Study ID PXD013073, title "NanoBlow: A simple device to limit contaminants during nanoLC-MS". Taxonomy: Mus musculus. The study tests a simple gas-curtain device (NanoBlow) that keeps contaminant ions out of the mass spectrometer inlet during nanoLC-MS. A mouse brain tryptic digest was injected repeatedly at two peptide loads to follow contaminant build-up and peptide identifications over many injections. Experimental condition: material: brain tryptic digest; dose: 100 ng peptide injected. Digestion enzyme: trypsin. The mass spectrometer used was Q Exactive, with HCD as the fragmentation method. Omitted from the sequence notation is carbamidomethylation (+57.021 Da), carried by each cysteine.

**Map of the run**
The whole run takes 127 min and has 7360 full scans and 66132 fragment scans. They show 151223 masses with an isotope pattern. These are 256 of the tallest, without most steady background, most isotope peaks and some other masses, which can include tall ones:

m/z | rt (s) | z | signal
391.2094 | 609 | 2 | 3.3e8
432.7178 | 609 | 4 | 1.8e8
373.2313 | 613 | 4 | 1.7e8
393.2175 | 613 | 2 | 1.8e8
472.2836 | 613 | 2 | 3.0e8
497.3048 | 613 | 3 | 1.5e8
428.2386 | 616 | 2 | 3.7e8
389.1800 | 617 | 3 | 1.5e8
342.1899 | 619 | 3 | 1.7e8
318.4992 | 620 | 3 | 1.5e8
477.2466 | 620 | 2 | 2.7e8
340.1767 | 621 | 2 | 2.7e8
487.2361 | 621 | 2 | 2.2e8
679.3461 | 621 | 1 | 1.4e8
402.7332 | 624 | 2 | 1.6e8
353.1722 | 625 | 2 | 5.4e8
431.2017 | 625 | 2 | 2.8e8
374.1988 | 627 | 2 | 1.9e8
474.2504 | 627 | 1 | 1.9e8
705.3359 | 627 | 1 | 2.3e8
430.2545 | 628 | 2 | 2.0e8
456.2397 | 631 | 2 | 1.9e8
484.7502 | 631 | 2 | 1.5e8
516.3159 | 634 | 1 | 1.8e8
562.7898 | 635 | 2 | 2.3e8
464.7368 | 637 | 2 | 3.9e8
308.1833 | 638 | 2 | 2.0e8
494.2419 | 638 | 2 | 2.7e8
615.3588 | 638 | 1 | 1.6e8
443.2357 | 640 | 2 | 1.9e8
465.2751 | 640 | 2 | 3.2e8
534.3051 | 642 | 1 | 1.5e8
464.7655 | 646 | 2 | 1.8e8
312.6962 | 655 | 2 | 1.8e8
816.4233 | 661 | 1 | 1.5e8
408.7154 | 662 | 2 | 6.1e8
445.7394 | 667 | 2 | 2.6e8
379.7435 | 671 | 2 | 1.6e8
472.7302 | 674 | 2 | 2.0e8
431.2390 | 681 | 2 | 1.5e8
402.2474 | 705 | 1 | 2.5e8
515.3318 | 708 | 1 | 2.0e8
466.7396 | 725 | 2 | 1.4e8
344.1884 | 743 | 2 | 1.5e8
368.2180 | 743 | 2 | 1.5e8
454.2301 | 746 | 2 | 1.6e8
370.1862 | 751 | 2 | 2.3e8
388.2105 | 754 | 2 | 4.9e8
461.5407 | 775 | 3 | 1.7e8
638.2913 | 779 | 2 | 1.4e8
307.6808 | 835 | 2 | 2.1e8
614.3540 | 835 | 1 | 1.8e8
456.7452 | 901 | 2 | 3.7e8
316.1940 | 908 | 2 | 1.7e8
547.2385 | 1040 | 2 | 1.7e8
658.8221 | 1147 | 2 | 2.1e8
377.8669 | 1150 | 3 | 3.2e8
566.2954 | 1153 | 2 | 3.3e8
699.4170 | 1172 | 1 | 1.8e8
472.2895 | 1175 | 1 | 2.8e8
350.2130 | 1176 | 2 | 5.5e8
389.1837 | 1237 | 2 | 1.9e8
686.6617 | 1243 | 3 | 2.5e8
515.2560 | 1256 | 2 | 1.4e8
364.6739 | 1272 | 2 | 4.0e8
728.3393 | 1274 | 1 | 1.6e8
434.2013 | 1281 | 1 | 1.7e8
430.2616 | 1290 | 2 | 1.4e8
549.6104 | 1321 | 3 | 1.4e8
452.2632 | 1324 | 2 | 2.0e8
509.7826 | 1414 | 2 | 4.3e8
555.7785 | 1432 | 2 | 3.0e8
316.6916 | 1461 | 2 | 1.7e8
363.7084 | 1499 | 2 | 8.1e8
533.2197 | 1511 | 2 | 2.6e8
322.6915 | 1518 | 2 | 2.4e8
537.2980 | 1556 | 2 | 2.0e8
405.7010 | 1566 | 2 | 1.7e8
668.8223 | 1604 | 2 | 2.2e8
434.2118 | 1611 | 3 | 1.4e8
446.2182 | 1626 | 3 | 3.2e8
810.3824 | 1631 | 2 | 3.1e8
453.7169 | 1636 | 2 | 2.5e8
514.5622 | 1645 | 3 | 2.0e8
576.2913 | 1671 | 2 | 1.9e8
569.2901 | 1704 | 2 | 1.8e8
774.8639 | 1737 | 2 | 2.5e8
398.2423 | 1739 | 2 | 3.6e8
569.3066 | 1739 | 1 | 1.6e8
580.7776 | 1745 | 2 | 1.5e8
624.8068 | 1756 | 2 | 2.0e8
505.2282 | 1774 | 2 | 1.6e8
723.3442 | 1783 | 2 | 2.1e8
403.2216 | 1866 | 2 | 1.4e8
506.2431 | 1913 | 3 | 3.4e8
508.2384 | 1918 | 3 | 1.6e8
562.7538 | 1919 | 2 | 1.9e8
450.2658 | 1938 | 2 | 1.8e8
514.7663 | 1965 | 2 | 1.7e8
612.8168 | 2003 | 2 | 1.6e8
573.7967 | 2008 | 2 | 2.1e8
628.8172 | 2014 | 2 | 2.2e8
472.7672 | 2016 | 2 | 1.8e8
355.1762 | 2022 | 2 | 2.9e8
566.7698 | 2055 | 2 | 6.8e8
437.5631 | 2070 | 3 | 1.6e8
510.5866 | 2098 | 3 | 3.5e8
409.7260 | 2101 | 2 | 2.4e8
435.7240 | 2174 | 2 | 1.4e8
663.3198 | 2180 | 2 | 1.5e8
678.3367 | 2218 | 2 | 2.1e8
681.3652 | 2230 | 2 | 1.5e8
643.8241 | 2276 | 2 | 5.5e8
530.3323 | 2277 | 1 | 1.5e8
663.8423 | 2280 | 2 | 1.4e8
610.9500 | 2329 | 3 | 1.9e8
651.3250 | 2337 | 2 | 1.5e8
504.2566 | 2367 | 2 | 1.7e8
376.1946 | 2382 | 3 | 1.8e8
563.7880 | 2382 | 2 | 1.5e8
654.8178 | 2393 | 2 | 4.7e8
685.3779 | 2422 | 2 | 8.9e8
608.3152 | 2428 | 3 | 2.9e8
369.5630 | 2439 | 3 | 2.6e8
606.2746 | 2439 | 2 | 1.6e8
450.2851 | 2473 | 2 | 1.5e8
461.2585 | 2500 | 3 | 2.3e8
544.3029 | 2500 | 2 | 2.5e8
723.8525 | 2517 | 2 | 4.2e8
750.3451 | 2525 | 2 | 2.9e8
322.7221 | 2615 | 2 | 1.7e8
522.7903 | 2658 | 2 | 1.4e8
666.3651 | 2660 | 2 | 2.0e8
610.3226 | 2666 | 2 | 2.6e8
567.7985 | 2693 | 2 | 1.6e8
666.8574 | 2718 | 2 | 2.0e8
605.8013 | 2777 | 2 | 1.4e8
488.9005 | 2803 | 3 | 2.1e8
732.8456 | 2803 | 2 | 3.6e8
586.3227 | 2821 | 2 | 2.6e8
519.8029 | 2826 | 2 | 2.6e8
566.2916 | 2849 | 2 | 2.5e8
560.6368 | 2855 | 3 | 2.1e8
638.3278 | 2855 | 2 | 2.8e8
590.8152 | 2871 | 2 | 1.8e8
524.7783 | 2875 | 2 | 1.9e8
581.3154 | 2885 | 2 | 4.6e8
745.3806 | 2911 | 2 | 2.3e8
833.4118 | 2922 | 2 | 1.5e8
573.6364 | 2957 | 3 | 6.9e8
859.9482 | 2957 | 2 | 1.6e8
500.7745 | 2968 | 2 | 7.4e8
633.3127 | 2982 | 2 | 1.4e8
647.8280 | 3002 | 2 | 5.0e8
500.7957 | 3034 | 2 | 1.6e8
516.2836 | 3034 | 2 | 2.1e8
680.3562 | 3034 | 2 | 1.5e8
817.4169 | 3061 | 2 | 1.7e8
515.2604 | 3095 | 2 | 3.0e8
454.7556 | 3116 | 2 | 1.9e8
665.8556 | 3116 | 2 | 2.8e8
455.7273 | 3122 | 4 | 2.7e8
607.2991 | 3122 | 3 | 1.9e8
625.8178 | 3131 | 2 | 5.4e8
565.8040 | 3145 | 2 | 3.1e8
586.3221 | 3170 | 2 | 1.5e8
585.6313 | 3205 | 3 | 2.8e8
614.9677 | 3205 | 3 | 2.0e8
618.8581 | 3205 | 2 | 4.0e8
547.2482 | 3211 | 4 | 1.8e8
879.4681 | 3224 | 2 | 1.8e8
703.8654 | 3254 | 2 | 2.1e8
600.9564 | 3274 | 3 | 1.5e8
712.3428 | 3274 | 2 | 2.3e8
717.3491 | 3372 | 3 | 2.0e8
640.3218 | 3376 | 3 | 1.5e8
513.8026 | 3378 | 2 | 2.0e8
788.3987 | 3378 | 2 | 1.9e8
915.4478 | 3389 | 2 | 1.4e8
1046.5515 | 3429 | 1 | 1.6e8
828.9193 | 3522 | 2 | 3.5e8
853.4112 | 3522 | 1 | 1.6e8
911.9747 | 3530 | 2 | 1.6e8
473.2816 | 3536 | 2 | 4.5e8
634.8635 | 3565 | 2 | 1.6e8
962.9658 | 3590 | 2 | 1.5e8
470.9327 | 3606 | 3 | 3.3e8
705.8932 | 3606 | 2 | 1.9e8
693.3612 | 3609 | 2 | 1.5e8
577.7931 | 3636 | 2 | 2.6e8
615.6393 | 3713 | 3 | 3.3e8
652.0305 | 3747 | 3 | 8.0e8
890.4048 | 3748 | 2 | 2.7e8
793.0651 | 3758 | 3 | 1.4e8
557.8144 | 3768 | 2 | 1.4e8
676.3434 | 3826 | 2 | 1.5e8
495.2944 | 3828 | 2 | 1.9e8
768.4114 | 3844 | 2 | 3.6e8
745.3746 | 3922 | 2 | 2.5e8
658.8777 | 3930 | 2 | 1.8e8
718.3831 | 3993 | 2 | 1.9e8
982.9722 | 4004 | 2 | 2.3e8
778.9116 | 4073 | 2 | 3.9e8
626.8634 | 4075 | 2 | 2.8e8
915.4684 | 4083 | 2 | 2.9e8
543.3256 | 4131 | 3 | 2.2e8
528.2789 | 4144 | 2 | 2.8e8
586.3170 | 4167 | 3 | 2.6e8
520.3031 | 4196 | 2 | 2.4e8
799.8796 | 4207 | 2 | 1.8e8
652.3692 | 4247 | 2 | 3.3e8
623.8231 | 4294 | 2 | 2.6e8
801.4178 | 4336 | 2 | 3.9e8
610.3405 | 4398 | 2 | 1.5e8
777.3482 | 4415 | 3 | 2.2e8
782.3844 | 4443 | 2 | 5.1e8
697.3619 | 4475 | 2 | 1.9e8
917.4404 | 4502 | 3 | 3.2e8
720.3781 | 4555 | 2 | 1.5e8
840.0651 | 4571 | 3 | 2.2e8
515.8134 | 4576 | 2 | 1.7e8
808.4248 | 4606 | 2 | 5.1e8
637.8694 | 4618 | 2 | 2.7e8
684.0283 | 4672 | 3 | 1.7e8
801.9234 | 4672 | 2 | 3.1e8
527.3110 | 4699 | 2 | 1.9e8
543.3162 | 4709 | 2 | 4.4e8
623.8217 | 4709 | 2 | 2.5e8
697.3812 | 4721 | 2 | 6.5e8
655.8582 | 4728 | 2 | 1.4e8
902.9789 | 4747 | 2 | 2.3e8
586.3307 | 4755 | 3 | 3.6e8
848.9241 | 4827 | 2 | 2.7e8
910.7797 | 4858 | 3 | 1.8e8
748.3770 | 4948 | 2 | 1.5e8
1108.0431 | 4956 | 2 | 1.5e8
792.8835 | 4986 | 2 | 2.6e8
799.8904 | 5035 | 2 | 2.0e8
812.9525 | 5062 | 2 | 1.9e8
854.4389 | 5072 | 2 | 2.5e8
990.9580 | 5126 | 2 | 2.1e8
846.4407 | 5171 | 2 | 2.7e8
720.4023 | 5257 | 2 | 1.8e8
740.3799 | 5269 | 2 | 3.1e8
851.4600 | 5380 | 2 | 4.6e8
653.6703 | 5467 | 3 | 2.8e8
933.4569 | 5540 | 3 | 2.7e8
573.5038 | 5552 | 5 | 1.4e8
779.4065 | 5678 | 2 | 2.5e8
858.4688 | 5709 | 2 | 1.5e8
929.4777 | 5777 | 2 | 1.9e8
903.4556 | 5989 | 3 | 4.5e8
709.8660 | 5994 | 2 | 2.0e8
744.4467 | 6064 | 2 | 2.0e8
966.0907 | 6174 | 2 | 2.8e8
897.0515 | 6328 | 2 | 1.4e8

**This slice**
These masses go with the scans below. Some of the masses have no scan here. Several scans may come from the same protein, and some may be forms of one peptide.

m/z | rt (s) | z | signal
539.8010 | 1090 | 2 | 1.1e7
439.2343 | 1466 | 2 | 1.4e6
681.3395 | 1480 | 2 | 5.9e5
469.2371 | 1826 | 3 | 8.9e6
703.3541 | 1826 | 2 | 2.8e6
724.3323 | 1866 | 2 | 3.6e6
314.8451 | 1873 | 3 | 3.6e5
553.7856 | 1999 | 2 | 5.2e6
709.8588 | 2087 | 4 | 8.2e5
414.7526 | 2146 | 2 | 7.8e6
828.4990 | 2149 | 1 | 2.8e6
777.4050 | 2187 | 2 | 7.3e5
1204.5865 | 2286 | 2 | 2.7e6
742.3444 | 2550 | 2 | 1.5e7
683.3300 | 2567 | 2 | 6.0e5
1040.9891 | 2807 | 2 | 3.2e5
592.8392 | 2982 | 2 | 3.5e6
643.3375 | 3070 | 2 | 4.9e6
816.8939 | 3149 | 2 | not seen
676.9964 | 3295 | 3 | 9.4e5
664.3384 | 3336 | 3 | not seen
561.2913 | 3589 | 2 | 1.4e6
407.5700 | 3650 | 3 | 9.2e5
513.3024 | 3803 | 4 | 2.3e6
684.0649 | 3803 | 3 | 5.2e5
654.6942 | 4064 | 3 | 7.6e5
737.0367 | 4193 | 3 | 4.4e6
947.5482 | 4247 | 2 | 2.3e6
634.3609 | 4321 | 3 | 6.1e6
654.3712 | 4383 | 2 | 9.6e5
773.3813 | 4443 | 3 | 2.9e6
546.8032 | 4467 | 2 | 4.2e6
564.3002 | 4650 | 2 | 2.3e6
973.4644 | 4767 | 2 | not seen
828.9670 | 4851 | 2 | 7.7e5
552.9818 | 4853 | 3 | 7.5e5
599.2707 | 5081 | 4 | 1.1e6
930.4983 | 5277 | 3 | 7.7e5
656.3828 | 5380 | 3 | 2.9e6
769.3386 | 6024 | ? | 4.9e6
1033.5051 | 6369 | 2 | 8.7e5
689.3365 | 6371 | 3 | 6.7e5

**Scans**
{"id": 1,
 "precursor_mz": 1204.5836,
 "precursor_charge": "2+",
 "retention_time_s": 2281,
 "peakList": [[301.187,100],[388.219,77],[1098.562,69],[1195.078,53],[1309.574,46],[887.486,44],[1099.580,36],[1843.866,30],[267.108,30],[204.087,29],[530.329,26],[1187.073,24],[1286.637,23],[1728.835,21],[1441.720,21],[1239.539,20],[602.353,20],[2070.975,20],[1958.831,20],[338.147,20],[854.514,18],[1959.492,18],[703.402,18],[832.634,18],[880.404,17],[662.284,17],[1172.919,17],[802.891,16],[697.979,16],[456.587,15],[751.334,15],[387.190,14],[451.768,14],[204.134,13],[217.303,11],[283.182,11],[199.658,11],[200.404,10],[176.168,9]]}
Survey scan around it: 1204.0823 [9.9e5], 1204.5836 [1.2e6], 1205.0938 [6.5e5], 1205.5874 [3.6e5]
Assignment: EHANIDAQSGSQAPNPSTTISPGK as its M+1 isotope
Confidence: 70%
Alternatives: EHANIDAQSGSQAPN[+0.9840]PSTTISPGK (prob. 15%)
Fragment ions for the leading candidate: y3 at 301.187; y4 at 388.219; y11 at 1098.562; precursor-H2O(2+) at 1195.078; b13 at 1309.574; y9 at 887.486; b2 at 267.108; y15 at 1441.720; y6 at 602.353; b3 at 338.147; y7 at 703.402; b6-H2O at 662.284; b7 at 751.334; int(PSTT) at 387.190; y2 at 204.134

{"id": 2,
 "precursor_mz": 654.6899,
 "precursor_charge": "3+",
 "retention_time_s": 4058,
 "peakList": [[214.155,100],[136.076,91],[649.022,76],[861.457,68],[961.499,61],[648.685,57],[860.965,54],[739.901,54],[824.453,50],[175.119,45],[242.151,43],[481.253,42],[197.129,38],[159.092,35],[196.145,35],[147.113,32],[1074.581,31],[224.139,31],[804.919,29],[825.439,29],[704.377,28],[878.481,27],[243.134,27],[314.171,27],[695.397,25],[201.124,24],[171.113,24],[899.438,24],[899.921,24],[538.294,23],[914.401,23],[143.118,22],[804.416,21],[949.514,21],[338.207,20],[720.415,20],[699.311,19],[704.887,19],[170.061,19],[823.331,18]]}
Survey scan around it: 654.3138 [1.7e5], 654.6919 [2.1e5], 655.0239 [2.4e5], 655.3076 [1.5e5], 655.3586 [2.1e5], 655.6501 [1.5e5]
Assignment: QILEAVAYLHENGIVHR
Confidence: 99%
Fragment ions: a2 at 214.155; Imm-Y at 136.076; precursor-NH3(3+) at 649.022; y8 at 961.499; precursor-H2O(3+) at 648.685; y15(2+) at 860.965; y13(2+) at 739.901; y7 at 824.453; y1 at 175.119; b2 at 242.151; y8(2+) at 481.253; y9 at 1074.581; b2-H2O at 224.139; y14(2+) iso1 at 804.919; y12(2+) at 704.377; int(LE) at 243.134; int(LEA) at 314.171; y6 at 695.397; int(AV) at 171.113; b5-NH3 at 538.294; int(AV-CO) at 143.118; y14(2+) at 804.416; b3-NH3 at 338.207
Probably co-isolated: GHVFEESQVAGTPMFVVK, charge 3, m/z 654.67; its peaks: y1 at 147.113; b6 at 699.311; y6 at 720.415; y8 at 878.481; b8 at 914.401; y9 at 949.514

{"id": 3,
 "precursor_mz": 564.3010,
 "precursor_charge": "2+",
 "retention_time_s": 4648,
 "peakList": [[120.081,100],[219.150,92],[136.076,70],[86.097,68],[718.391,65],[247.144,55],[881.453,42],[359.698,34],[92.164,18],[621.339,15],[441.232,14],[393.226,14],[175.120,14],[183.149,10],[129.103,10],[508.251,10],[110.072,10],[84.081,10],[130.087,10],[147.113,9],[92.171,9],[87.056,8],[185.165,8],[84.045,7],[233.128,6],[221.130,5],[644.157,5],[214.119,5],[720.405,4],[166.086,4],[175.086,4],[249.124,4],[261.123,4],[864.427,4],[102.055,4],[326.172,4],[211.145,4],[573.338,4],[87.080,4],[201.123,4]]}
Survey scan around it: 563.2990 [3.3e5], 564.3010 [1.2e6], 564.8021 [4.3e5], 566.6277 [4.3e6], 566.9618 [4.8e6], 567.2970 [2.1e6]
Assignment: FVYPLDFAR
Confidence: 99%
Fragment ions: Imm-F at 120.081; a2 at 219.150; Imm-Y at 136.076; Imm-L/I at 86.097; y6 at 718.391; b2 at 247.144; y7 at 881.453; y6(2+) at 359.698; y5 at 621.339; y7(2+) at 441.232; y3 at 393.226; y1 at 175.120; int(PL-CO) at 183.149; y4 at 508.251; int(YP-CO) at 233.128; int(YP) at 261.123; b7-H2O at 864.427; int(PLD) at 326.172; int(PL) at 211.145

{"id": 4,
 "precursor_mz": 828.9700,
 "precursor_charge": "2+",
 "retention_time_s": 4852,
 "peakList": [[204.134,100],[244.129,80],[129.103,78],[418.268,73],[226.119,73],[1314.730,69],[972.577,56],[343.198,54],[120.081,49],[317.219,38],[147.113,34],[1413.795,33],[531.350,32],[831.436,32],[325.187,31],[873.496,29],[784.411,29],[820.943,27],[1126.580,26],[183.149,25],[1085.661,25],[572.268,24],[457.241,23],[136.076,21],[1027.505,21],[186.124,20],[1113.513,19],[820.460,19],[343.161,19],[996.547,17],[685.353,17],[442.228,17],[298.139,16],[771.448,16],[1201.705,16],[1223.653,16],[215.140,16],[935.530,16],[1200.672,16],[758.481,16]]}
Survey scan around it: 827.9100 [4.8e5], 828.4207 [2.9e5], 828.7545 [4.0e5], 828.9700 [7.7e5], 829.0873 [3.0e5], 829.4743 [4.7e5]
Assignment: DKVNDIVDQVITIGK
Confidence: 99%
Fragment ions: y2 at 204.134; b2 at 244.129; y1-H2O at 129.103; y4 at 418.268; b2-H2O at 226.119; y12 at 1314.730; y9 at 972.577; b3 at 343.198; y3 at 317.219; y1 at 147.113; y13 at 1413.795; y5 at 531.350; b3-H2O at 325.187; y8 at 873.496; b7 at 784.411; b10 at 1126.580; y10 at 1085.661; b5 at 572.268; b4 at 457.241; b9 at 1027.505; y2-H2O at 186.124; int(NDI) at 343.161; b6 at 685.353; int(VNDI) at 442.228; y14(2+) at 771.448; int(IT) at 215.140; y11 at 1200.672; y7 at 758.481

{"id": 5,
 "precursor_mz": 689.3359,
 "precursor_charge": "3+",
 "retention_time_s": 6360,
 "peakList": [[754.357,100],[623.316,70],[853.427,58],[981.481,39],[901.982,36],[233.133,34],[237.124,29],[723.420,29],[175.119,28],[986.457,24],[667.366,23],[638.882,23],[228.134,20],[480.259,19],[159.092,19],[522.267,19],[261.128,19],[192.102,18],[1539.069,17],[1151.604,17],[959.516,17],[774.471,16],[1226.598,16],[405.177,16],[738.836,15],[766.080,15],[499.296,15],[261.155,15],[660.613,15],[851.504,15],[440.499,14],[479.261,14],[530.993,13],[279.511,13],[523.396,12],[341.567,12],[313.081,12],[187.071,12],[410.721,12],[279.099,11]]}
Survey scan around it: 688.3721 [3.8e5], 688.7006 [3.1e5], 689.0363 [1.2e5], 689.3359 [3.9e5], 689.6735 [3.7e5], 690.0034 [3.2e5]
Assignment: YTSALTYDAVQVMTEAFR
Confidence: 90%
Fragment ions: y6 at 754.357; y5 at 623.316; y7 at 853.427; y8 at 981.481; a2 at 237.124; y1 at 175.119; b9 at 986.457; int(VQ) at 228.134; y4 at 522.267; y10 at 1151.604; b4-H2O at 405.177; int(DA) at 187.071; int(YD) at 279.099

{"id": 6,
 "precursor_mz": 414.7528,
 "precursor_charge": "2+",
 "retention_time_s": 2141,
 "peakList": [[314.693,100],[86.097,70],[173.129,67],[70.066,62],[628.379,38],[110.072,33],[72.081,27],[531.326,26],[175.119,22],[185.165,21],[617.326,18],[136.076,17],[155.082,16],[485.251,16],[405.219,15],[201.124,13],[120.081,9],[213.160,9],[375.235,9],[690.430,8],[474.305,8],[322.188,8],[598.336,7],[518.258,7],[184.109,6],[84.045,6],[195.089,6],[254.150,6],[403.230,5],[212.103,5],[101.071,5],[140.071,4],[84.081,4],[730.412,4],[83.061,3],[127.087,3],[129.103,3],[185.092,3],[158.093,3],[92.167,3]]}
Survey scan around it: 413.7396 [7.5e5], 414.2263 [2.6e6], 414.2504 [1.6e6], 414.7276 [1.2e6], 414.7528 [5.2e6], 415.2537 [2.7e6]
Assignment: SLPGVVTR
Confidence: 99%
Fragment ions: y6(2+) at 314.693; Imm-L/I at 86.097; a2 at 173.129; Imm-P at 70.066; y6 at 628.379; Imm-V at 72.081; y5 at 531.326; y1 at 175.119; int(PG) at 155.082; b2 at 201.124; y3 at 375.235; y4 at 474.305; int(PGV) at 254.150; int(PG-CO) at 127.087; y1-NH3 at 158.093

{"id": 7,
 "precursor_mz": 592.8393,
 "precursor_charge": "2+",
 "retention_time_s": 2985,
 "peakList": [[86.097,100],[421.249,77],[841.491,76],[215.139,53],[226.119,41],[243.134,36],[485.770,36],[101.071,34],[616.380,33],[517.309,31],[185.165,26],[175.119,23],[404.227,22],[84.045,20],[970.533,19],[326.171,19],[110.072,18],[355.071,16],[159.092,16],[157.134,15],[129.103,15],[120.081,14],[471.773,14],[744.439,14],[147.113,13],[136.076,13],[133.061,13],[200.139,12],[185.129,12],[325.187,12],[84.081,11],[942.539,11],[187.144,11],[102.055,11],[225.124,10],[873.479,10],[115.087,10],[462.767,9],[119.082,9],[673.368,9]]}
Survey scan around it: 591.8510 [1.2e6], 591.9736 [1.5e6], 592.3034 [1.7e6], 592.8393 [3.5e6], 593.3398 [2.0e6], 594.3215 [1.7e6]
Assignment: ELTPQVISAAR
Confidence: 99%
Fragment ions: Imm-L/I at 86.097; y8(2+) at 421.249; y8 at 841.491; a2 at 215.139; int(PQ) at 226.119; b2 at 243.134; Imm-Q at 101.071; y6 at 616.380; y5 at 517.309; y1 at 175.119; y4 at 404.227; Imm-E-H2O at 84.045; b3-H2O at 326.171; y9(2+) at 471.773; y7 at 744.439; int(PQV) at 325.187; y9 at 942.539; a1 at 102.055; b2-H2O at 225.124; y9-H2O(2+) at 462.767

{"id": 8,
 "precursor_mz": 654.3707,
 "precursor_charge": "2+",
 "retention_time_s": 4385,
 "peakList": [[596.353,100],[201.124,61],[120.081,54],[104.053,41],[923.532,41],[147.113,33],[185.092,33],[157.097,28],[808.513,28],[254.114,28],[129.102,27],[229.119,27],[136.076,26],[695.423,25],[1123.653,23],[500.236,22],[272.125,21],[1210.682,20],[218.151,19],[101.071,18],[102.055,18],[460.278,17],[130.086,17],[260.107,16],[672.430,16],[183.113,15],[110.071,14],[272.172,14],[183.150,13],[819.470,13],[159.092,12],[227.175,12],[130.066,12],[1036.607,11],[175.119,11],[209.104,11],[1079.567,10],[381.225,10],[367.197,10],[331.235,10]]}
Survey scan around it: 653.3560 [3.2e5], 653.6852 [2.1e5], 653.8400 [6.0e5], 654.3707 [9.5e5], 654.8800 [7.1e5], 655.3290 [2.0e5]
Assignment: PSSLDLVPNLPR
Confidence: 99%
Fragment ions: y5 at 596.353; int(SL) at 201.124; y8 at 923.532; b2 at 185.092; a2 at 157.097; y7 at 808.513; b3-H2O at 254.114; int(LD) at 229.119; y6 at 695.423; y10 at 1123.653; b5 at 500.236; b3 at 272.125; y11 at 1210.682; int(SL-H2O) at 183.113; y2 at 272.172; y1 at 175.119; b4-H2O at 367.197

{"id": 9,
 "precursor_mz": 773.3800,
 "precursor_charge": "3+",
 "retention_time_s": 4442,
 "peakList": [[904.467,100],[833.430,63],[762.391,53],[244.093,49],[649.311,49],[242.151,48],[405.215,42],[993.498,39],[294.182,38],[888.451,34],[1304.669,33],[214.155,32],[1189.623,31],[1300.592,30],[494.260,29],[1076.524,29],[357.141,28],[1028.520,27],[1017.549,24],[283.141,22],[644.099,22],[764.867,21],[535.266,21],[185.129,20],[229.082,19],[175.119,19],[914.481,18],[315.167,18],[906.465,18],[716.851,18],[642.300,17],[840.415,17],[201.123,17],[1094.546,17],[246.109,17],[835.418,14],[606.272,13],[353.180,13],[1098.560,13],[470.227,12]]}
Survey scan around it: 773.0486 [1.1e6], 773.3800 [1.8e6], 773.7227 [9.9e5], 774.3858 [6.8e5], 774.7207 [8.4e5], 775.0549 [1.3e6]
Assignment: DKAPGQ[+0.9840]LECETAIAALNSCLR
Confidence: 45%
Alternatives: DKAPGQLECETAIAALNSCLR as its M+1 isotope (prob. 45%)
Fragment ions for the leading candidate: y8 at 904.467; y7 at 833.430; y6 at 762.391; y5 at 649.311; y11 at 1189.623; y9 at 1017.549; y4 at 535.266; y1 at 175.119; b3 at 315.167; b8 at 840.415; b16(2+) at 835.418

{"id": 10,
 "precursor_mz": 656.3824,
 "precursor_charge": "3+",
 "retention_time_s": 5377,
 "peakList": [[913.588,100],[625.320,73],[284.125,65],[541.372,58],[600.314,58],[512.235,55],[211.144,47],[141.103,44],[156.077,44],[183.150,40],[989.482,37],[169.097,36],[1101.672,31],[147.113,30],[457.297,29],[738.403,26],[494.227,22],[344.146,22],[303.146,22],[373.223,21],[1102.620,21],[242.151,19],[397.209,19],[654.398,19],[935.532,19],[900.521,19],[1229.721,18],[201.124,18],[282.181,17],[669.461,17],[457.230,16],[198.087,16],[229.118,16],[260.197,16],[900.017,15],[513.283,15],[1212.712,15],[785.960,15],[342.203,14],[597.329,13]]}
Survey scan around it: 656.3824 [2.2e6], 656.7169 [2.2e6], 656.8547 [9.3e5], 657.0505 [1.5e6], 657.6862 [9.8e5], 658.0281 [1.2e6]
Assignment: PADLDLIQSTPFKPLALK
Confidence: 99%
Fragment ions: y8 at 913.588; b6 at 625.320; b3 at 284.125; y5 at 541.372; b5 at 512.235; int(PL) at 211.144; a2 at 141.103; int(PL-CO) at 183.150; b2 at 169.097; y10 at 1101.672; y1 at 147.113; y8(2+) at 457.297; b7 at 738.403; b5-H2O at 494.227; int(DLD) at 344.146; int(PFK) at 373.223; int(IQ) at 242.151; b4 at 397.209; int(PFKPLA) at 654.398; y17(2+) at 935.532; y16(2+) iso1 at 900.521; y11 at 1229.721; int(DL-CO) at 201.124; int(PLA) at 282.181; y6 at 669.461; int(DLDL) at 457.230; int(DL) at 229.118; y2 at 260.197; y16(2+) at 900.017; y11-NH3 at 1212.712; y14(2+) at 785.960; int(LDL) at 342.203; a6 at 597.329

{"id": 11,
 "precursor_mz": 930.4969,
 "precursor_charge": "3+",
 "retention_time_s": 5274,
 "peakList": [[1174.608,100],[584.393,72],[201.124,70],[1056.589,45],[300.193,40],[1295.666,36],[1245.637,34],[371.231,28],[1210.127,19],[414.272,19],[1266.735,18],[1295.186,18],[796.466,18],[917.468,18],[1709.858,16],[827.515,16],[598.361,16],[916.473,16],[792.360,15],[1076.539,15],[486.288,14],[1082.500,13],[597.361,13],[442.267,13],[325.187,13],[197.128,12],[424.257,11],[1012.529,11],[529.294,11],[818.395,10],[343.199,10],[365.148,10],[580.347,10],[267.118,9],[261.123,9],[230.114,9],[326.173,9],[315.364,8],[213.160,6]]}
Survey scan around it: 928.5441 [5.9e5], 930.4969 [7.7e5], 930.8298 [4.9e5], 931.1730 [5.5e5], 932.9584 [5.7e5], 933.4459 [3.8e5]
Assignment: SLVAAPVEIAECGPEPIPYPDPALKR
Confidence: 90%
Fragment ions: y21(2+) at 1174.608; y5 at 584.393; b2 at 201.124; y9 at 1056.589; b3 at 300.193; y23(2+) at 1245.637; b4 at 371.231; y22(2+) at 1210.127; a5 at 414.272; y11 at 1266.735; y24(2+) at 1295.186; y7 at 796.466; y15 at 1709.858; y19(2+) at 1076.539; b5 at 442.267; int(PV) at 197.128; b5-H2O at 424.257; int(PY) at 261.123; int(PVE) at 326.173; int(LV) at 213.160

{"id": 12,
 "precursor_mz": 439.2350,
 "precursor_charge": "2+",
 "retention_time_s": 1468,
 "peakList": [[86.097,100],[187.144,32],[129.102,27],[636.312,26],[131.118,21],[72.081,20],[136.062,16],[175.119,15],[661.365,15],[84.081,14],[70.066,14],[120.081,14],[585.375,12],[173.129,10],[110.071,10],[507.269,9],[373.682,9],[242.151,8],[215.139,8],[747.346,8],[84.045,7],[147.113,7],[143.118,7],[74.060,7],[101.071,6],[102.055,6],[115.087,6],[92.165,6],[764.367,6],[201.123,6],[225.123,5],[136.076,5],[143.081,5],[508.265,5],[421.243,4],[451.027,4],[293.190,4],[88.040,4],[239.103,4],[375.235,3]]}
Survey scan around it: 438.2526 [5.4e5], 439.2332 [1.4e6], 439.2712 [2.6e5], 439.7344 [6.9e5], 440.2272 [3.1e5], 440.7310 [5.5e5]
Assignment: LQEFNAR
Confidence: 99%
Fragment ions: Imm-L/I at 86.097; y5 at 636.312; y1 at 175.119; Imm-F at 120.081; y4 at 507.269; y6-H2O(2+) at 373.682; b2 at 242.151; y6-NH3 at 747.346; Imm-E-H2O at 84.045; Imm-Q at 101.071; Imm-E at 102.055; y6 at 764.367; b2-NH3 at 225.123

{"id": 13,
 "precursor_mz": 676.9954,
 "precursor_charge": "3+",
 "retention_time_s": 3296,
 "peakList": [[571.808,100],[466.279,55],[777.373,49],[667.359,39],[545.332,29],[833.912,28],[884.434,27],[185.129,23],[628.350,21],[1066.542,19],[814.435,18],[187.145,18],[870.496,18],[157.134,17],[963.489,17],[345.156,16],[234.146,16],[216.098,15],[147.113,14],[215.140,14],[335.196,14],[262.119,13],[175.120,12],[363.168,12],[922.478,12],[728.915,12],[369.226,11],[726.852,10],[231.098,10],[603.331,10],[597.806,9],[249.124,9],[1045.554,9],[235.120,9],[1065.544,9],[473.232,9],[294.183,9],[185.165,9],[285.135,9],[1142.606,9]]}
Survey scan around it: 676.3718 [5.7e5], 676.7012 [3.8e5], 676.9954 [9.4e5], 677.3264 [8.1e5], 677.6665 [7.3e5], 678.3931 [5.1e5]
Assignment: GGFTLTEEYDDKQPLTSK
Confidence: 99%
Fragment ions: y13(2+) at 777.373; y5 at 545.332; y14(2+) at 833.912; y15(2+) at 884.434; b4-H2O at 345.156; y2 at 234.146; y1 at 147.113; y3 at 335.196; b3 at 262.119; b4 at 363.168; y12(2+) at 726.852; y10(2+) at 597.806

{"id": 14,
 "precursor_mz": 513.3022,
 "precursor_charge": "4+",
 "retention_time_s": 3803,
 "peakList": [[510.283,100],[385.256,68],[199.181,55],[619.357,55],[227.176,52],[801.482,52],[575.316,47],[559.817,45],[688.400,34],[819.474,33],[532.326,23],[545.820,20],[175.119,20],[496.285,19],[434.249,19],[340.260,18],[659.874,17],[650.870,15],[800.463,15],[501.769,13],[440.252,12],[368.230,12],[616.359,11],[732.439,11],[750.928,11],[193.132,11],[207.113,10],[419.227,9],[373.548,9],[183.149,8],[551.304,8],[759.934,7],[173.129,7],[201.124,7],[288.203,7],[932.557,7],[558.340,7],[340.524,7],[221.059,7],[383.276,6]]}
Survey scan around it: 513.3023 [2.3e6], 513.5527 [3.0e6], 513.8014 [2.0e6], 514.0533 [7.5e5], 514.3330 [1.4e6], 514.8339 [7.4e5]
Assignment: RIIKPCNHVLSLSFPIR
Confidence: 99%
Fragment ions: b8(2+) at 510.283; y3 at 385.256; int(II-CO) at 199.181; y5 at 619.357; int(II) at 227.176; b9(2+) at 559.817; y7 at 819.474; y4 at 532.326; y1 at 175.119; b11(2+) at 659.874; b11-H2O(2+) at 650.870; b8-NH3(2+) at 501.769; b11(3+) at 440.252; y3-NH3 at 368.230; b10(2+) at 616.359; y6 at 732.439; b13-H2O(2+) at 750.928; y3(2+) at 193.132; b9(3+) at 373.548; b9-NH3(2+) at 551.304; b13(2+) at 759.934; int(LS-CO) at 173.129; int(LS) at 201.124; y2 at 288.203; y8 at 932.557; b8(3+) at 340.524; b3 at 383.276

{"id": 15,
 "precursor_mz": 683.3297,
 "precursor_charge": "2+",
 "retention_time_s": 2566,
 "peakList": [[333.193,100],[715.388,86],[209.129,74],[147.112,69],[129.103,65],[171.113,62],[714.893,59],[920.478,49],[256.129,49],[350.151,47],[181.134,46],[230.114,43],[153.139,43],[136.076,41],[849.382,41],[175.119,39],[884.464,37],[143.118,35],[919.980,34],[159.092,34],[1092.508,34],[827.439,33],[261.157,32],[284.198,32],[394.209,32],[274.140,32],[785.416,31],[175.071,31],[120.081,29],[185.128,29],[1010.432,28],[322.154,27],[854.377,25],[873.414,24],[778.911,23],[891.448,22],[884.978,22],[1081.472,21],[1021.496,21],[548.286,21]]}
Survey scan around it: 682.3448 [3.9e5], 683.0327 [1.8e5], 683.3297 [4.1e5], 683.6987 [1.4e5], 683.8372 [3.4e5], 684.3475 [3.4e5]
Assignment: SSVAMQEQMLGGK
Confidence: 90%
Fragment ions: y1 at 147.112; y1-H2O at 129.103; b3-H2O at 256.129; y10 at 1092.508; y3 at 261.157; b3 at 274.140; b2 at 175.071; y8-NH3 at 873.414; y9 at 1021.496

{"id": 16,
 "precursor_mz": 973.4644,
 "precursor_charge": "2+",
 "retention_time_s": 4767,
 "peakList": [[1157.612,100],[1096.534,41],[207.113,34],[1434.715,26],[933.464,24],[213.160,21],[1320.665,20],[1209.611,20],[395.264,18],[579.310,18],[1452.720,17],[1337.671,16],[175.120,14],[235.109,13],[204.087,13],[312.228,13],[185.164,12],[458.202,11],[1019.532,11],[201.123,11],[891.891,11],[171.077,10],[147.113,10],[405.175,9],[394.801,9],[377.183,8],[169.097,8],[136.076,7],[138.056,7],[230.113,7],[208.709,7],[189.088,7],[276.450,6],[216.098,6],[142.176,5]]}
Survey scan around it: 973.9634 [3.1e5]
Assignment: SFSTADGAIYAMEINVEK
Confidence: 90%
Fragment ions: y9 at 1096.534; a2 at 207.113; y13-H2O at 1434.715; y8 at 933.464; y12-NH3 at 1320.665; y10 at 1209.611; y13 at 1452.720; y12 at 1337.671; b2 at 235.109; int(ST-H2O) at 171.077; y1 at 147.113; b4-H2O at 405.175; Imm-Y at 136.076; int(ST) at 189.088

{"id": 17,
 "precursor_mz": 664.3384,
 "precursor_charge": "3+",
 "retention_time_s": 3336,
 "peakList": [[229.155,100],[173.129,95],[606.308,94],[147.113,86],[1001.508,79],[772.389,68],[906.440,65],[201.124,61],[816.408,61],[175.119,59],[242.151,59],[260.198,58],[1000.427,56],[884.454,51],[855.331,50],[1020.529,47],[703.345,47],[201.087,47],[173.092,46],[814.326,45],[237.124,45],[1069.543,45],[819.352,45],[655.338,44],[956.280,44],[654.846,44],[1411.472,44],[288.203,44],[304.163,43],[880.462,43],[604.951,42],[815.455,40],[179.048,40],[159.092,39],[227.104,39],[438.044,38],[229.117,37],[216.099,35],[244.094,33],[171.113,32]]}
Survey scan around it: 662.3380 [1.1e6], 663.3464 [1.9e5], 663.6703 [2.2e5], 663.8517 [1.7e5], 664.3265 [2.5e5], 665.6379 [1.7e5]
Assignment: no confident match

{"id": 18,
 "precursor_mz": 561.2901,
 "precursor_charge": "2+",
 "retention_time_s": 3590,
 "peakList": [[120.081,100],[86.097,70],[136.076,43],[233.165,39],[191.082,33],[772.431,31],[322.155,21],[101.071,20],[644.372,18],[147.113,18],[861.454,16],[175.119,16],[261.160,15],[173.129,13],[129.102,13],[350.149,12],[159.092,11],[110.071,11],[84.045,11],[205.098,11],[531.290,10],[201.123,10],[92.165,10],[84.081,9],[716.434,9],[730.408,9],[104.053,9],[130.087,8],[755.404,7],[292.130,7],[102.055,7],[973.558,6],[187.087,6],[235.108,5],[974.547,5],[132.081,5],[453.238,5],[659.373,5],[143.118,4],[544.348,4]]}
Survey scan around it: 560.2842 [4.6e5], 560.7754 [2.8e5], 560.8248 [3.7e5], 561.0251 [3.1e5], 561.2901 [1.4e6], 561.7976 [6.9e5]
Assignment: YWQIQLDR
Confidence: 99%
Fragment ions: Imm-L/I at 86.097; Imm-Y at 136.076; y6 at 772.431; a2 at 322.155; Imm-Q at 101.071; y5 at 644.372; y1 at 175.119; b2 at 350.149; Imm-W at 159.092; Imm-Q-NH3 at 84.045; y4 at 531.290; y6-NH3 at 755.404

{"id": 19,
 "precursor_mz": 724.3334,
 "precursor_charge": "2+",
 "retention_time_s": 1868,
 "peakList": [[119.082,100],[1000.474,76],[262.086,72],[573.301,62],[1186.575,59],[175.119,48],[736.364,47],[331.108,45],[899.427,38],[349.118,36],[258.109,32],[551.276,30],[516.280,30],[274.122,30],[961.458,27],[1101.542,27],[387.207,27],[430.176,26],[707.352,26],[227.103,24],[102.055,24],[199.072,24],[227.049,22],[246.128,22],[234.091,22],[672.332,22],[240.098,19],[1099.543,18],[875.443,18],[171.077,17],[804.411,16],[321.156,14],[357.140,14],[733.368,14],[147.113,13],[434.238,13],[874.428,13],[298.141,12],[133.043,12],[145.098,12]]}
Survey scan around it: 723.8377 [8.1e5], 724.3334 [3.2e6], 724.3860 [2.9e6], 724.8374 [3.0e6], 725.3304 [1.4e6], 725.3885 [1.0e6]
Assignment: TCSVTYYGPSGQK
Confidence: 99%
Fragment ions: y9 at 1000.474; b2 at 262.086; y6 at 573.301; y11 at 1186.575; y7 at 736.364; b3-H2O at 331.108; y8 at 899.427; b3 at 349.118; y5 at 516.280; b4-H2O at 430.176; a2 at 234.091; y10 at 1099.543; y1 at 147.113; Imm-C(cam) at 133.043

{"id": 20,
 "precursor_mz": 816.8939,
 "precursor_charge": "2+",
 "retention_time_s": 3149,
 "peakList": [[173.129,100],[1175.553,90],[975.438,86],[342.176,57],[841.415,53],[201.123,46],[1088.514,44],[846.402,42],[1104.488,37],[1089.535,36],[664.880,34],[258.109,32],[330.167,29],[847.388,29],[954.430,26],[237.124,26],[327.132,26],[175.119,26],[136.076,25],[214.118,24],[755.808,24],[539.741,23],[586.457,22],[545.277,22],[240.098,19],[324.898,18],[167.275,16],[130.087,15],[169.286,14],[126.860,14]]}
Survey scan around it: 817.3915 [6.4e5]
Assignment: SIEQSIEQEEGLN[+0.9840]R
Confidence: 60%
Alternatives: SIEQSIEQ[+0.9840]EEGLNR (prob. 35%)
Fragment ions for the leading candidate: a2 at 173.129; y10 at 1175.553; y8 at 975.438; b2 at 201.123; y9 at 1088.514; y7 at 846.402; int(EQ) at 258.109; b3 at 330.167; y1 at 175.119; int(EQ-H2O) at 240.098

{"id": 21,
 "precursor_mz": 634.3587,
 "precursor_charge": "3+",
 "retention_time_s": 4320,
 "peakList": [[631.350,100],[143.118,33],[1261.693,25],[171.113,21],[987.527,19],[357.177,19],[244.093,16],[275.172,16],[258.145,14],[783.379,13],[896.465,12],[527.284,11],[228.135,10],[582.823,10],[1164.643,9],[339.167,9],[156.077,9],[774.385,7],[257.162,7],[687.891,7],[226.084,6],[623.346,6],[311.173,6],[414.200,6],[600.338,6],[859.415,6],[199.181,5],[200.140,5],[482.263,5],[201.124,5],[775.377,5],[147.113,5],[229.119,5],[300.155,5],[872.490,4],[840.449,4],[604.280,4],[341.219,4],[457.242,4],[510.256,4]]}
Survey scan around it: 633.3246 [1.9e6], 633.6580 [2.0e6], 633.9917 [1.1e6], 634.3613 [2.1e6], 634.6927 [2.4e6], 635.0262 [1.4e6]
Assignment: AVENLIPPVQHSLLDQK
Confidence: 99%
Fragment ions: y11(2+) at 631.350; a2 at 143.118; y11 at 1261.693; b2 at 171.113; int(ENL) at 357.177; int(EN) at 244.093; y2 at 275.172; y2-NH3 at 258.145; b5 at 527.284; int(NL) at 228.135; y10(2+) at 582.823; y10 at 1164.643; int(ENL-H2O) at 339.167; y2-H2O at 257.162; y12(2+) at 687.891; int(EN-H2O) at 226.084; b6-NH3 at 623.346; b4 at 414.200; int(NL-CO) at 200.140; int(SL) at 201.124; y1 at 147.113; int(VE) at 229.119; b3 at 300.155; int(NLI) at 341.219; b5-NH3 at 510.256

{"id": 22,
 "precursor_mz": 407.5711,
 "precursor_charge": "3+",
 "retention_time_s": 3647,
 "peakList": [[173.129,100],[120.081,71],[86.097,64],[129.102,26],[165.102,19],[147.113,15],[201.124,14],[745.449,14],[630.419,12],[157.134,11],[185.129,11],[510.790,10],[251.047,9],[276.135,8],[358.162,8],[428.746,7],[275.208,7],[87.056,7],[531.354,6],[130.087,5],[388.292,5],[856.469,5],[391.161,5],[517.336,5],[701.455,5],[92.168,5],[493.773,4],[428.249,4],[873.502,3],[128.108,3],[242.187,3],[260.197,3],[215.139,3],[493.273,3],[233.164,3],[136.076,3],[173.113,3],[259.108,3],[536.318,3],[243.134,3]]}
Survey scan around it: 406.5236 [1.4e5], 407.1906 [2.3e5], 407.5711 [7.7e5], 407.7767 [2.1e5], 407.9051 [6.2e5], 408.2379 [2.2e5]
Assignment: SLFQDLELKK
Confidence: 99%
Fragment ions: a2 at 173.129; Imm-F at 120.081; Imm-L/I at 86.097; y1-H2O at 129.102; y1 at 147.113; b2 at 201.124; y6 at 745.449; y5 at 630.419; y8(2+) at 510.790; int(FQ) at 276.135; int(DLE) at 358.162; y7-NH3(2+) at 428.746; y2 at 275.208; y1-NH3 at 130.087; y3 at 388.292; int(FQD) at 391.161; y4 at 517.336; y7-H2O(2+) at 428.249; y7 at 873.502; int(LK) at 242.187; int(LE-CO) at 215.139; int(LE) at 243.134

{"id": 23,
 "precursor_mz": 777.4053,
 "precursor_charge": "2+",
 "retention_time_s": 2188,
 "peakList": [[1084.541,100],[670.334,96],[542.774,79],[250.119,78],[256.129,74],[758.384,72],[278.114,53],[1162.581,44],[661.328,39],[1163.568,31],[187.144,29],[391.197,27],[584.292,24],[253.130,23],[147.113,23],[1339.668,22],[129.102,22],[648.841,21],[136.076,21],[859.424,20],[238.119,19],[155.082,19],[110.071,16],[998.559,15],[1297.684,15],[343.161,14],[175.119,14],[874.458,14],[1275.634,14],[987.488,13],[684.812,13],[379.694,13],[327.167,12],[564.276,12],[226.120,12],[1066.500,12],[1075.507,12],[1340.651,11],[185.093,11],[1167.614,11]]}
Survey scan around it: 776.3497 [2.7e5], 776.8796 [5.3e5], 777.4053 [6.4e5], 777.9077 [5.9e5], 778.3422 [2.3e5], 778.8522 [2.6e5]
Assignment: TLPGTPGATPPASGSSR
Confidence: 99%
Fragment ions: y12 at 1084.541; y15(2+) at 670.334; y12(2+) at 542.774; int(PGT) at 256.129; y8 at 758.384; y7 at 661.328; a2 at 187.144; y13-H2O(2+) at 584.292; y15 at 1339.668; y9 at 859.424; int(PGT-H2O) at 238.119; int(PG) at 155.082; y1 at 175.119; y11 at 987.488; y8(2+) at 379.694; int(TPGA) at 327.167; y6 at 564.276; int(PGA) at 226.120

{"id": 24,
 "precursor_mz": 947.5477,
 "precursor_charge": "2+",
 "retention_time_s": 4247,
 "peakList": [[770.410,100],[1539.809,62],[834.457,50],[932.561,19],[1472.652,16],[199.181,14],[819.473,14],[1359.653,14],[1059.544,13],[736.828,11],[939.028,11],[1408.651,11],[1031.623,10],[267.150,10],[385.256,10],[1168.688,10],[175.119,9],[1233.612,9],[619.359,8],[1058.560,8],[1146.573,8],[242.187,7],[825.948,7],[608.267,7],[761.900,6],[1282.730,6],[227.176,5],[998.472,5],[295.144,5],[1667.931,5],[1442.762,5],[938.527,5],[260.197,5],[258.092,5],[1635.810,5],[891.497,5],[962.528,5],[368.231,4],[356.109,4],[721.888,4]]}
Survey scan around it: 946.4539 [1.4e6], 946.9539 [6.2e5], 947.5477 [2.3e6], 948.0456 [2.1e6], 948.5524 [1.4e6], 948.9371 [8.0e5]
Relative to scan 14, the neutral mass is about 156.10 Da lighter. Recurring here: scan 14's y1, y3, y5, y7 and y8. Shifted by that mass: that scan's b3 to 227.176 (b2 here).
Assignment: IIKPCNHVLSLSFPIR
Confidence: 99%
Fragment ions: y13(2+) at 770.410; y13 at 1539.809; y14(2+) at 834.457; y8 at 932.561; a2 at 199.181; y7 at 819.473; precursor-NH3(2+) at 939.028; y9 at 1031.623; y3 at 385.256; y10 at 1168.688; y1 at 175.119; y5 at 619.359; int(IK) at 242.187; y14-NH3(2+) at 825.948; int(PCNHV) at 608.267; y13-NH3(2+) at 761.900; y11 at 1282.730; b2 at 227.176; y12 at 1442.762; precursor-H2O(2+) at 938.527; int(PC) at 258.092; b8 at 962.528; y3-NH3 at 368.231; y12(2+) at 721.888

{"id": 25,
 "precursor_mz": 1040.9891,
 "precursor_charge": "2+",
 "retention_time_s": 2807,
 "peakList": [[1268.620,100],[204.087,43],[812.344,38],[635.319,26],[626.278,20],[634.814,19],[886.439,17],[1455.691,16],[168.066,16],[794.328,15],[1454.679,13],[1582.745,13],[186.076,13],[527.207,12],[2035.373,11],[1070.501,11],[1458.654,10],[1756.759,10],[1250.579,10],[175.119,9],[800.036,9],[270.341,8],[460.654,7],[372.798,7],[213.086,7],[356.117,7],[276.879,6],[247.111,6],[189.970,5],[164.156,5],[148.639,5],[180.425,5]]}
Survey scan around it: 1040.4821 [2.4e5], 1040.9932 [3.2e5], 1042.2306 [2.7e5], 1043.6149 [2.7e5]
Assignment: LGDPDGAGEPPSTPSGLGAGGDR as its M+1 isotope
Confidence: 60%
Fragment ions: y14 at 1268.620; b9 at 812.344; y14(2+) iso1 at 635.319; b7 at 626.278; y14(2+) at 634.814; y10 at 886.439; y16 iso1 at 1455.691; b9-H2O at 794.328; y16 at 1454.679; y18 at 1582.745; int(PDGAGE) at 527.207; y1 at 175.119; int(DP) at 213.086

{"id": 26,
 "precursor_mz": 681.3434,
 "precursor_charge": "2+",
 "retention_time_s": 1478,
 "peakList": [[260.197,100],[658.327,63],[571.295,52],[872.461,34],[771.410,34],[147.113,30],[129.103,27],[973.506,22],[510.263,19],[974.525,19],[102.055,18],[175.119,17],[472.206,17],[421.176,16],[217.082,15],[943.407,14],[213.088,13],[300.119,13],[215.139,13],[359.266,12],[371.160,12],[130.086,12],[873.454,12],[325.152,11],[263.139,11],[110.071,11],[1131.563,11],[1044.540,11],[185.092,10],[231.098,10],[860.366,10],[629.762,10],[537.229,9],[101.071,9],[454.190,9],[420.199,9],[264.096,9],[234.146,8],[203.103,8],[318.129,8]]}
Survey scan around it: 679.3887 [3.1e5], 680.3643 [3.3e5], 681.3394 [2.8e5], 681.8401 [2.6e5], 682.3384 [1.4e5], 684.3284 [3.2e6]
Assignment: ETSATTLSPGAGNR
Confidence: 99%
Fragment ions: y7 at 658.327; y6 at 571.295; y9 at 872.461; y8 at 771.410; y10 at 973.506; a1 at 102.055; y1 at 175.119; b5-H2O at 472.206; b2-H2O at 213.088; b3-H2O at 300.119; int(TL) at 215.139; b4-H2O at 371.160; y11 at 1044.540; int(SP) at 185.092; b2 at 231.098; a2 at 203.103; b3 at 318.129

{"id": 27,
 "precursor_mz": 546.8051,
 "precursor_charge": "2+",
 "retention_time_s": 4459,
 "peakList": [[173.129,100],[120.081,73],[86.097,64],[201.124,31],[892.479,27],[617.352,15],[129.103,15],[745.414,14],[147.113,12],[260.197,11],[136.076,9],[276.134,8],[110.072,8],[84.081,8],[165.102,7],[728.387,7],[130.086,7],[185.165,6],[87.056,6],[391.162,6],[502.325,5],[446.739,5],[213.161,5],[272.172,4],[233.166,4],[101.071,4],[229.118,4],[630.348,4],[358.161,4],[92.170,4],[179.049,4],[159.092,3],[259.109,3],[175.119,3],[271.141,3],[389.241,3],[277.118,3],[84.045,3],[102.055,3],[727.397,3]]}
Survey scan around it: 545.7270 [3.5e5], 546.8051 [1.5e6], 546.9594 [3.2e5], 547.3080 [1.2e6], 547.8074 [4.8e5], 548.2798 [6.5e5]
Relative to scan 22, this peptide measures about 128.10 Da lighter. Shared peaks include scan 22's b2 and y1. Moved by the same mass: scan 22's y3 to 260.197 (y2 here), y4 to 389.241 (y3 here), y5 to 502.325 (y4 here), y6 to 617.352 (y5 here), y7 to 745.414 (y6 here).
Assignment: SLFQDLELK
Confidence: 99%
Fragment ions: a2 at 173.129; Imm-F at 120.081; Imm-L/I at 86.097; b2 at 201.124; y7 at 892.479; y5 at 617.352; y1-H2O at 129.103; y6 at 745.414; y1 at 147.113; y2 at 260.197; int(FQ) at 276.134; Imm-K-NH3 at 84.081; y6-NH3 at 728.387; y1-NH3 at 130.086; int(FQD) at 391.162; y4 at 502.325; y7(2+) at 446.739; Imm-Q at 101.071; int(DL) at 229.118; int(DLE) at 358.161; y3 at 389.241; Imm-E-H2O at 84.045; Imm-E at 102.055; y6-H2O at 727.397

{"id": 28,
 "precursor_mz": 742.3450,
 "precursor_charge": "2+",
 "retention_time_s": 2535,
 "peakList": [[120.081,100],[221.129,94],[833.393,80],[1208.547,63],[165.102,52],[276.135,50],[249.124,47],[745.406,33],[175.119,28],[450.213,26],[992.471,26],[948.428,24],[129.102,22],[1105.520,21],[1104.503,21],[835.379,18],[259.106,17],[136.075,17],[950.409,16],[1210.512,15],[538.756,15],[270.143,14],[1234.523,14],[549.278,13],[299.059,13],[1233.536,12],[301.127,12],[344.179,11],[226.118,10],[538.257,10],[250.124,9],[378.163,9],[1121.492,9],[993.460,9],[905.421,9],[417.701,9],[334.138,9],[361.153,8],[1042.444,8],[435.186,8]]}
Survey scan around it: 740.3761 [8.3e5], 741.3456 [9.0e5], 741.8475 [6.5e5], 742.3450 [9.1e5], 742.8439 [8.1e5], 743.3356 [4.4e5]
Assignment: FQSESCPVVGMSR
Confidence: 99%
Fragment ions: Imm-F at 120.081; y11 at 1208.547; b2 at 276.135; y7 at 745.406; y1 at 175.119; y4 at 450.213; y9 at 992.471; y10-NH3 at 1104.503; b2-NH3 at 259.106; y5 at 549.278; y10 at 1121.492; y8 at 905.421

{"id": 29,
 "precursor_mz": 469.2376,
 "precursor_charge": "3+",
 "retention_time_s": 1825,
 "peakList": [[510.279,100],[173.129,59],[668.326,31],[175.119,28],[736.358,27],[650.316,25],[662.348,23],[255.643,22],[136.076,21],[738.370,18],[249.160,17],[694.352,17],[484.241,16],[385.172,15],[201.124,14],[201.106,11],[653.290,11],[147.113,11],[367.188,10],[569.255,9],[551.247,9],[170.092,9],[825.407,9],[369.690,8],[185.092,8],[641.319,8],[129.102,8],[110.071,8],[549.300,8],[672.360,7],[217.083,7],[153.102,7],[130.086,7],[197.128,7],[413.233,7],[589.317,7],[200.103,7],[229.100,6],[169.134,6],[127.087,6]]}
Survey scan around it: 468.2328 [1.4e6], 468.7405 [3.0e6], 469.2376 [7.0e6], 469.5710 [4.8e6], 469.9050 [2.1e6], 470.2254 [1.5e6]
Assignment: VPSEAPSPMPTHR
Confidence: 99%
Fragment ions: y4 at 510.279; b7 at 668.326; y1 at 175.119; b7-H2O at 650.316; y4(2+) at 255.643; y6 at 738.370; b5 at 484.241; int(PSEA) at 385.172; int(PM-CO) at 201.106; int(PSEAPS) at 569.255; y7 at 825.407; y6(2+) at 369.690; int(PS) at 185.092; y5 at 641.319; Imm-H at 110.071; int(SE) at 217.083; b2 at 197.128; int(PM) at 229.100; a2 at 169.134

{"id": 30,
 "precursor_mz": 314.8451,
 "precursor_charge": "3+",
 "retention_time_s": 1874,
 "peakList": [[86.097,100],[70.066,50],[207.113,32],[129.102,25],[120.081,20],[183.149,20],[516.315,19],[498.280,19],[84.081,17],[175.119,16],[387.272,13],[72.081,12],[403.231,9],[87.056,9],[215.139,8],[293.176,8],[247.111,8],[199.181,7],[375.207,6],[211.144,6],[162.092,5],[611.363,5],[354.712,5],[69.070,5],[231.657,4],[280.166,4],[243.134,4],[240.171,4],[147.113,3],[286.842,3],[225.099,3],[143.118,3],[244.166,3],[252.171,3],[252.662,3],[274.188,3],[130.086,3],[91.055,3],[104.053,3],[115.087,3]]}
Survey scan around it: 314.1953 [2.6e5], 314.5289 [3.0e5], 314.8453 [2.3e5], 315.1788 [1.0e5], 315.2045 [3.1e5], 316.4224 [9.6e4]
Assignment: SFPISHVR
Confidence: 99%
Fragment ions: Imm-L/I at 86.097; Imm-P at 70.066; a2 at 207.113; Imm-F at 120.081; int(PI-CO) at 183.149; y4 at 498.280; y1 at 175.119; Imm-V at 72.081; int(PI) at 211.144; y5 at 611.363; y6(2+) at 354.712; int(SH) at 225.099; y2 at 274.188

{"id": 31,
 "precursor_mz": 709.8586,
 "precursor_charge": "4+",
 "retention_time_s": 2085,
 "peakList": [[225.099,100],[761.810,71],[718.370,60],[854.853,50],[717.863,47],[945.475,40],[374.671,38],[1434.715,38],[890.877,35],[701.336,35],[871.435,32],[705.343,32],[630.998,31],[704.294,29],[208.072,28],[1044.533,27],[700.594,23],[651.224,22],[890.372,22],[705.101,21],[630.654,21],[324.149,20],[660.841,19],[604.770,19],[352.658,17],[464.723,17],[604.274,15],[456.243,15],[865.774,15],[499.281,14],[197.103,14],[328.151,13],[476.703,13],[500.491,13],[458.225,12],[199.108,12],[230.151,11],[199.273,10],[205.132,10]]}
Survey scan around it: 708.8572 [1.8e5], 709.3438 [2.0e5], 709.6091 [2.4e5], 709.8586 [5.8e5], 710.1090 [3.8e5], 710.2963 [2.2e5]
Assignment: SHSPTHTPTPETKPPTEDELHQQIK as its M+1 isotope
Confidence: 60%
Fragment ions: b2 at 225.099; y12(2+) iso1 at 718.370; y12(2+) at 717.863; y16(2+) at 945.475; b7(2+) at 374.671; y12 at 1434.715; b13(2+) at 701.336; precursor-NH3(4+) at 705.343; y18(2+) at 1044.533; precursor-H2O(4+) at 705.101; y16(3+) at 630.654; b6(2+) at 324.149; b9-H2O(2+) at 464.723; int(PETK) at 456.243; y4-NH3 at 499.281; a2 at 197.103; int(TPE) at 328.151; int(PT) at 199.108; int(TK) at 230.151

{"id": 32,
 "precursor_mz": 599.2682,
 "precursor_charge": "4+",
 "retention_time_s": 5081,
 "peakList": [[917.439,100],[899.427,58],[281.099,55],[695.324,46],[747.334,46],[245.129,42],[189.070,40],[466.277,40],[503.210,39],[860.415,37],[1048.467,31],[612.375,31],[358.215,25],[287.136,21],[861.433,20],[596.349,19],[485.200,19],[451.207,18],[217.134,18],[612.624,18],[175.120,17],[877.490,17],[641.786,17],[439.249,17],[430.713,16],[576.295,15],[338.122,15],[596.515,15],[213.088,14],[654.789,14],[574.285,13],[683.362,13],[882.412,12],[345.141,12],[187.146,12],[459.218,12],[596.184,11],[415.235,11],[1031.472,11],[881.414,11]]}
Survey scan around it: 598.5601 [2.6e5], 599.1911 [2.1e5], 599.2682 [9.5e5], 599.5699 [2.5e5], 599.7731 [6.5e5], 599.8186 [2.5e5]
Assignment: TGQTDPFLGMMMGLGGGMDFDSK as its M+1 isotope
Confidence: 90%
Fragment ions: b9 at 917.439; b9-H2O at 899.427; b7 at 747.334; b5 at 503.210; b8 at 860.415; b10 at 1048.467; int(PFL) at 358.215; b3 at 287.136; b5-H2O at 485.200; int(QTD) at 345.141; int(PFLG) at 415.235

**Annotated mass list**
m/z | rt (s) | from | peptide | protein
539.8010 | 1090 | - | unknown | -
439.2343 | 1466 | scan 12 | LQEFNAR | Camk4
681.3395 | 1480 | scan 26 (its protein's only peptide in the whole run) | ETSATTLSPGAGNR | Tex264 (rests on one peptide)
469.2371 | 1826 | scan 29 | VPSEAPSPMPTHR | Slc6a17
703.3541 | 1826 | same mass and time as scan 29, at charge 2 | VPSEAPSPMPTHR | Slc6a17
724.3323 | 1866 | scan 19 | TCSVTYYGPSGQK | Alcam
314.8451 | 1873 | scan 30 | SFPISHVR | Gja1
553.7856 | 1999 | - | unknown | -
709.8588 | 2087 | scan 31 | SHSPTHTPTPETKPPTEDELHQQIK as its M+1 isotope (uncertain) | Rgs7, if the peptide is right
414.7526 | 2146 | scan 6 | SLPGVVTR | Idh3g
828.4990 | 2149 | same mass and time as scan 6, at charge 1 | SLPGVVTR | Idh3g
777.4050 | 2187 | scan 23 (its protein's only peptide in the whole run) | TLPGTPGATPPASGSSR | Dmwd (rests on one peptide)
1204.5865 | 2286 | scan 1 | EHANIDAQSGSQAPNPSTTISPGK as its M+1 isotope (modification uncertain) | Sirt2
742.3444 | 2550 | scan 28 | FQSESCPVVGMSR | Kif1a
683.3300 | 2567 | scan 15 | SSVAMQEQMLGGK | Nbea
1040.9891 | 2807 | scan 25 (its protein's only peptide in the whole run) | LGDPDGAGEPPSTPSGLGAGGDR as its M+1 isotope (uncertain) | Dmwd, if the peptide is right (rests on one peptide)
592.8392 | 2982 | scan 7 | ELTPQVISAAR | Vcl
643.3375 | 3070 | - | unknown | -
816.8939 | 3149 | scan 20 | SIEQSIEQEEGLN[+0.9840]R (site uncertain) | Stx1a
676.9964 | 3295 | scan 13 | GGFTLTEEYDDKQPLTSK | a variant or close relative of Slc8a1
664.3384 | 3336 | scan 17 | unknown | -
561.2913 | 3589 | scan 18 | YWQIQLDR | Rgs7
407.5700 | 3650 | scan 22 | SLFQDLELKK | Gria2
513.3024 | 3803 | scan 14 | RIIKPCNHVLSLSFPIR | Glud1
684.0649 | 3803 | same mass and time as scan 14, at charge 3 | RIIKPCNHVLSLSFPIR | Glud1
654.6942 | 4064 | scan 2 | QILEAVAYLHENGIVHR | Camk4
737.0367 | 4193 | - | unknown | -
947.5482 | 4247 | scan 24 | IIKPCNHVLSLSFPIR | Glud1
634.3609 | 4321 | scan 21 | AVENLIPPVQHSLLDQK | Wdr7
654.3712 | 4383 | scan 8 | PSSLDLVPNLPR | Synpo
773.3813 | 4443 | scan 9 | DKAPGQ[+0.9840]LECETAIAALNSCLR (uncertain) | Tln1
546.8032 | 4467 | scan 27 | SLFQDLELK | Gria2
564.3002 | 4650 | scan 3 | FVYPLDFAR | Slc25a5 (or a close relative)
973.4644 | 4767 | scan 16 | SFSTADGAIYAMEINVEK | Pakap
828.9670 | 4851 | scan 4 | DKVNDIVDQVITIGK | Gria2
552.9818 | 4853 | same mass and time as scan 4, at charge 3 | DKVNDIVDQVITIGK | Gria2
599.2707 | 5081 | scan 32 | TGQTDPFLGMMMGLGGGMDFDSK as its M+1 isotope | Sirt2
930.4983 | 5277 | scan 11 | SLVAAPVEIAECGPEPIPYPDPALKR | Nbea
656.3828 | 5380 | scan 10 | PADLDLIQSTPFKPLALK | Mff
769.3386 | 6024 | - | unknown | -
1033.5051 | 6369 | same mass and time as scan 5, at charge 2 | YTSALTYDAVQVMTEAFR | Gria2
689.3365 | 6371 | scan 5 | YTSALTYDAVQVMTEAFR | Gria2

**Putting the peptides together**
- Scans 1 and 32: 2 peptides of NAD-dependent protein deacetylase sirtuin-2 (Sirt2, Q8VDQ8). These scans cover residues 290-312 and 348-371 of its 389 residues.
- Scans 2 and 12: 2 peptides of Calcium/calmodulin-dependent protein kinase type IV (Camk4, P08414). These scans cover residues 143-159 and 313-319 of its 469 residues.
- Scans 4, 5, 22 and 27: 4 peptides of Glutamate receptor 2 (Gria2, P23819). These scans cover residues 194-203, 214-228 and 295-312 of its 883 residues.
- Scans 11 and 15: 2 peptides of Neurobeachin (Nbea, Q9EPN1). These scans cover residues 527-539 and 1739-1764 of its 2936 residues.
- Scans 14 and 24: 2 peptides of Glutamate dehydrogenase 1, mitochondrial (Glud1, P26443). These scans cover residues 107-123 of its 558 residues.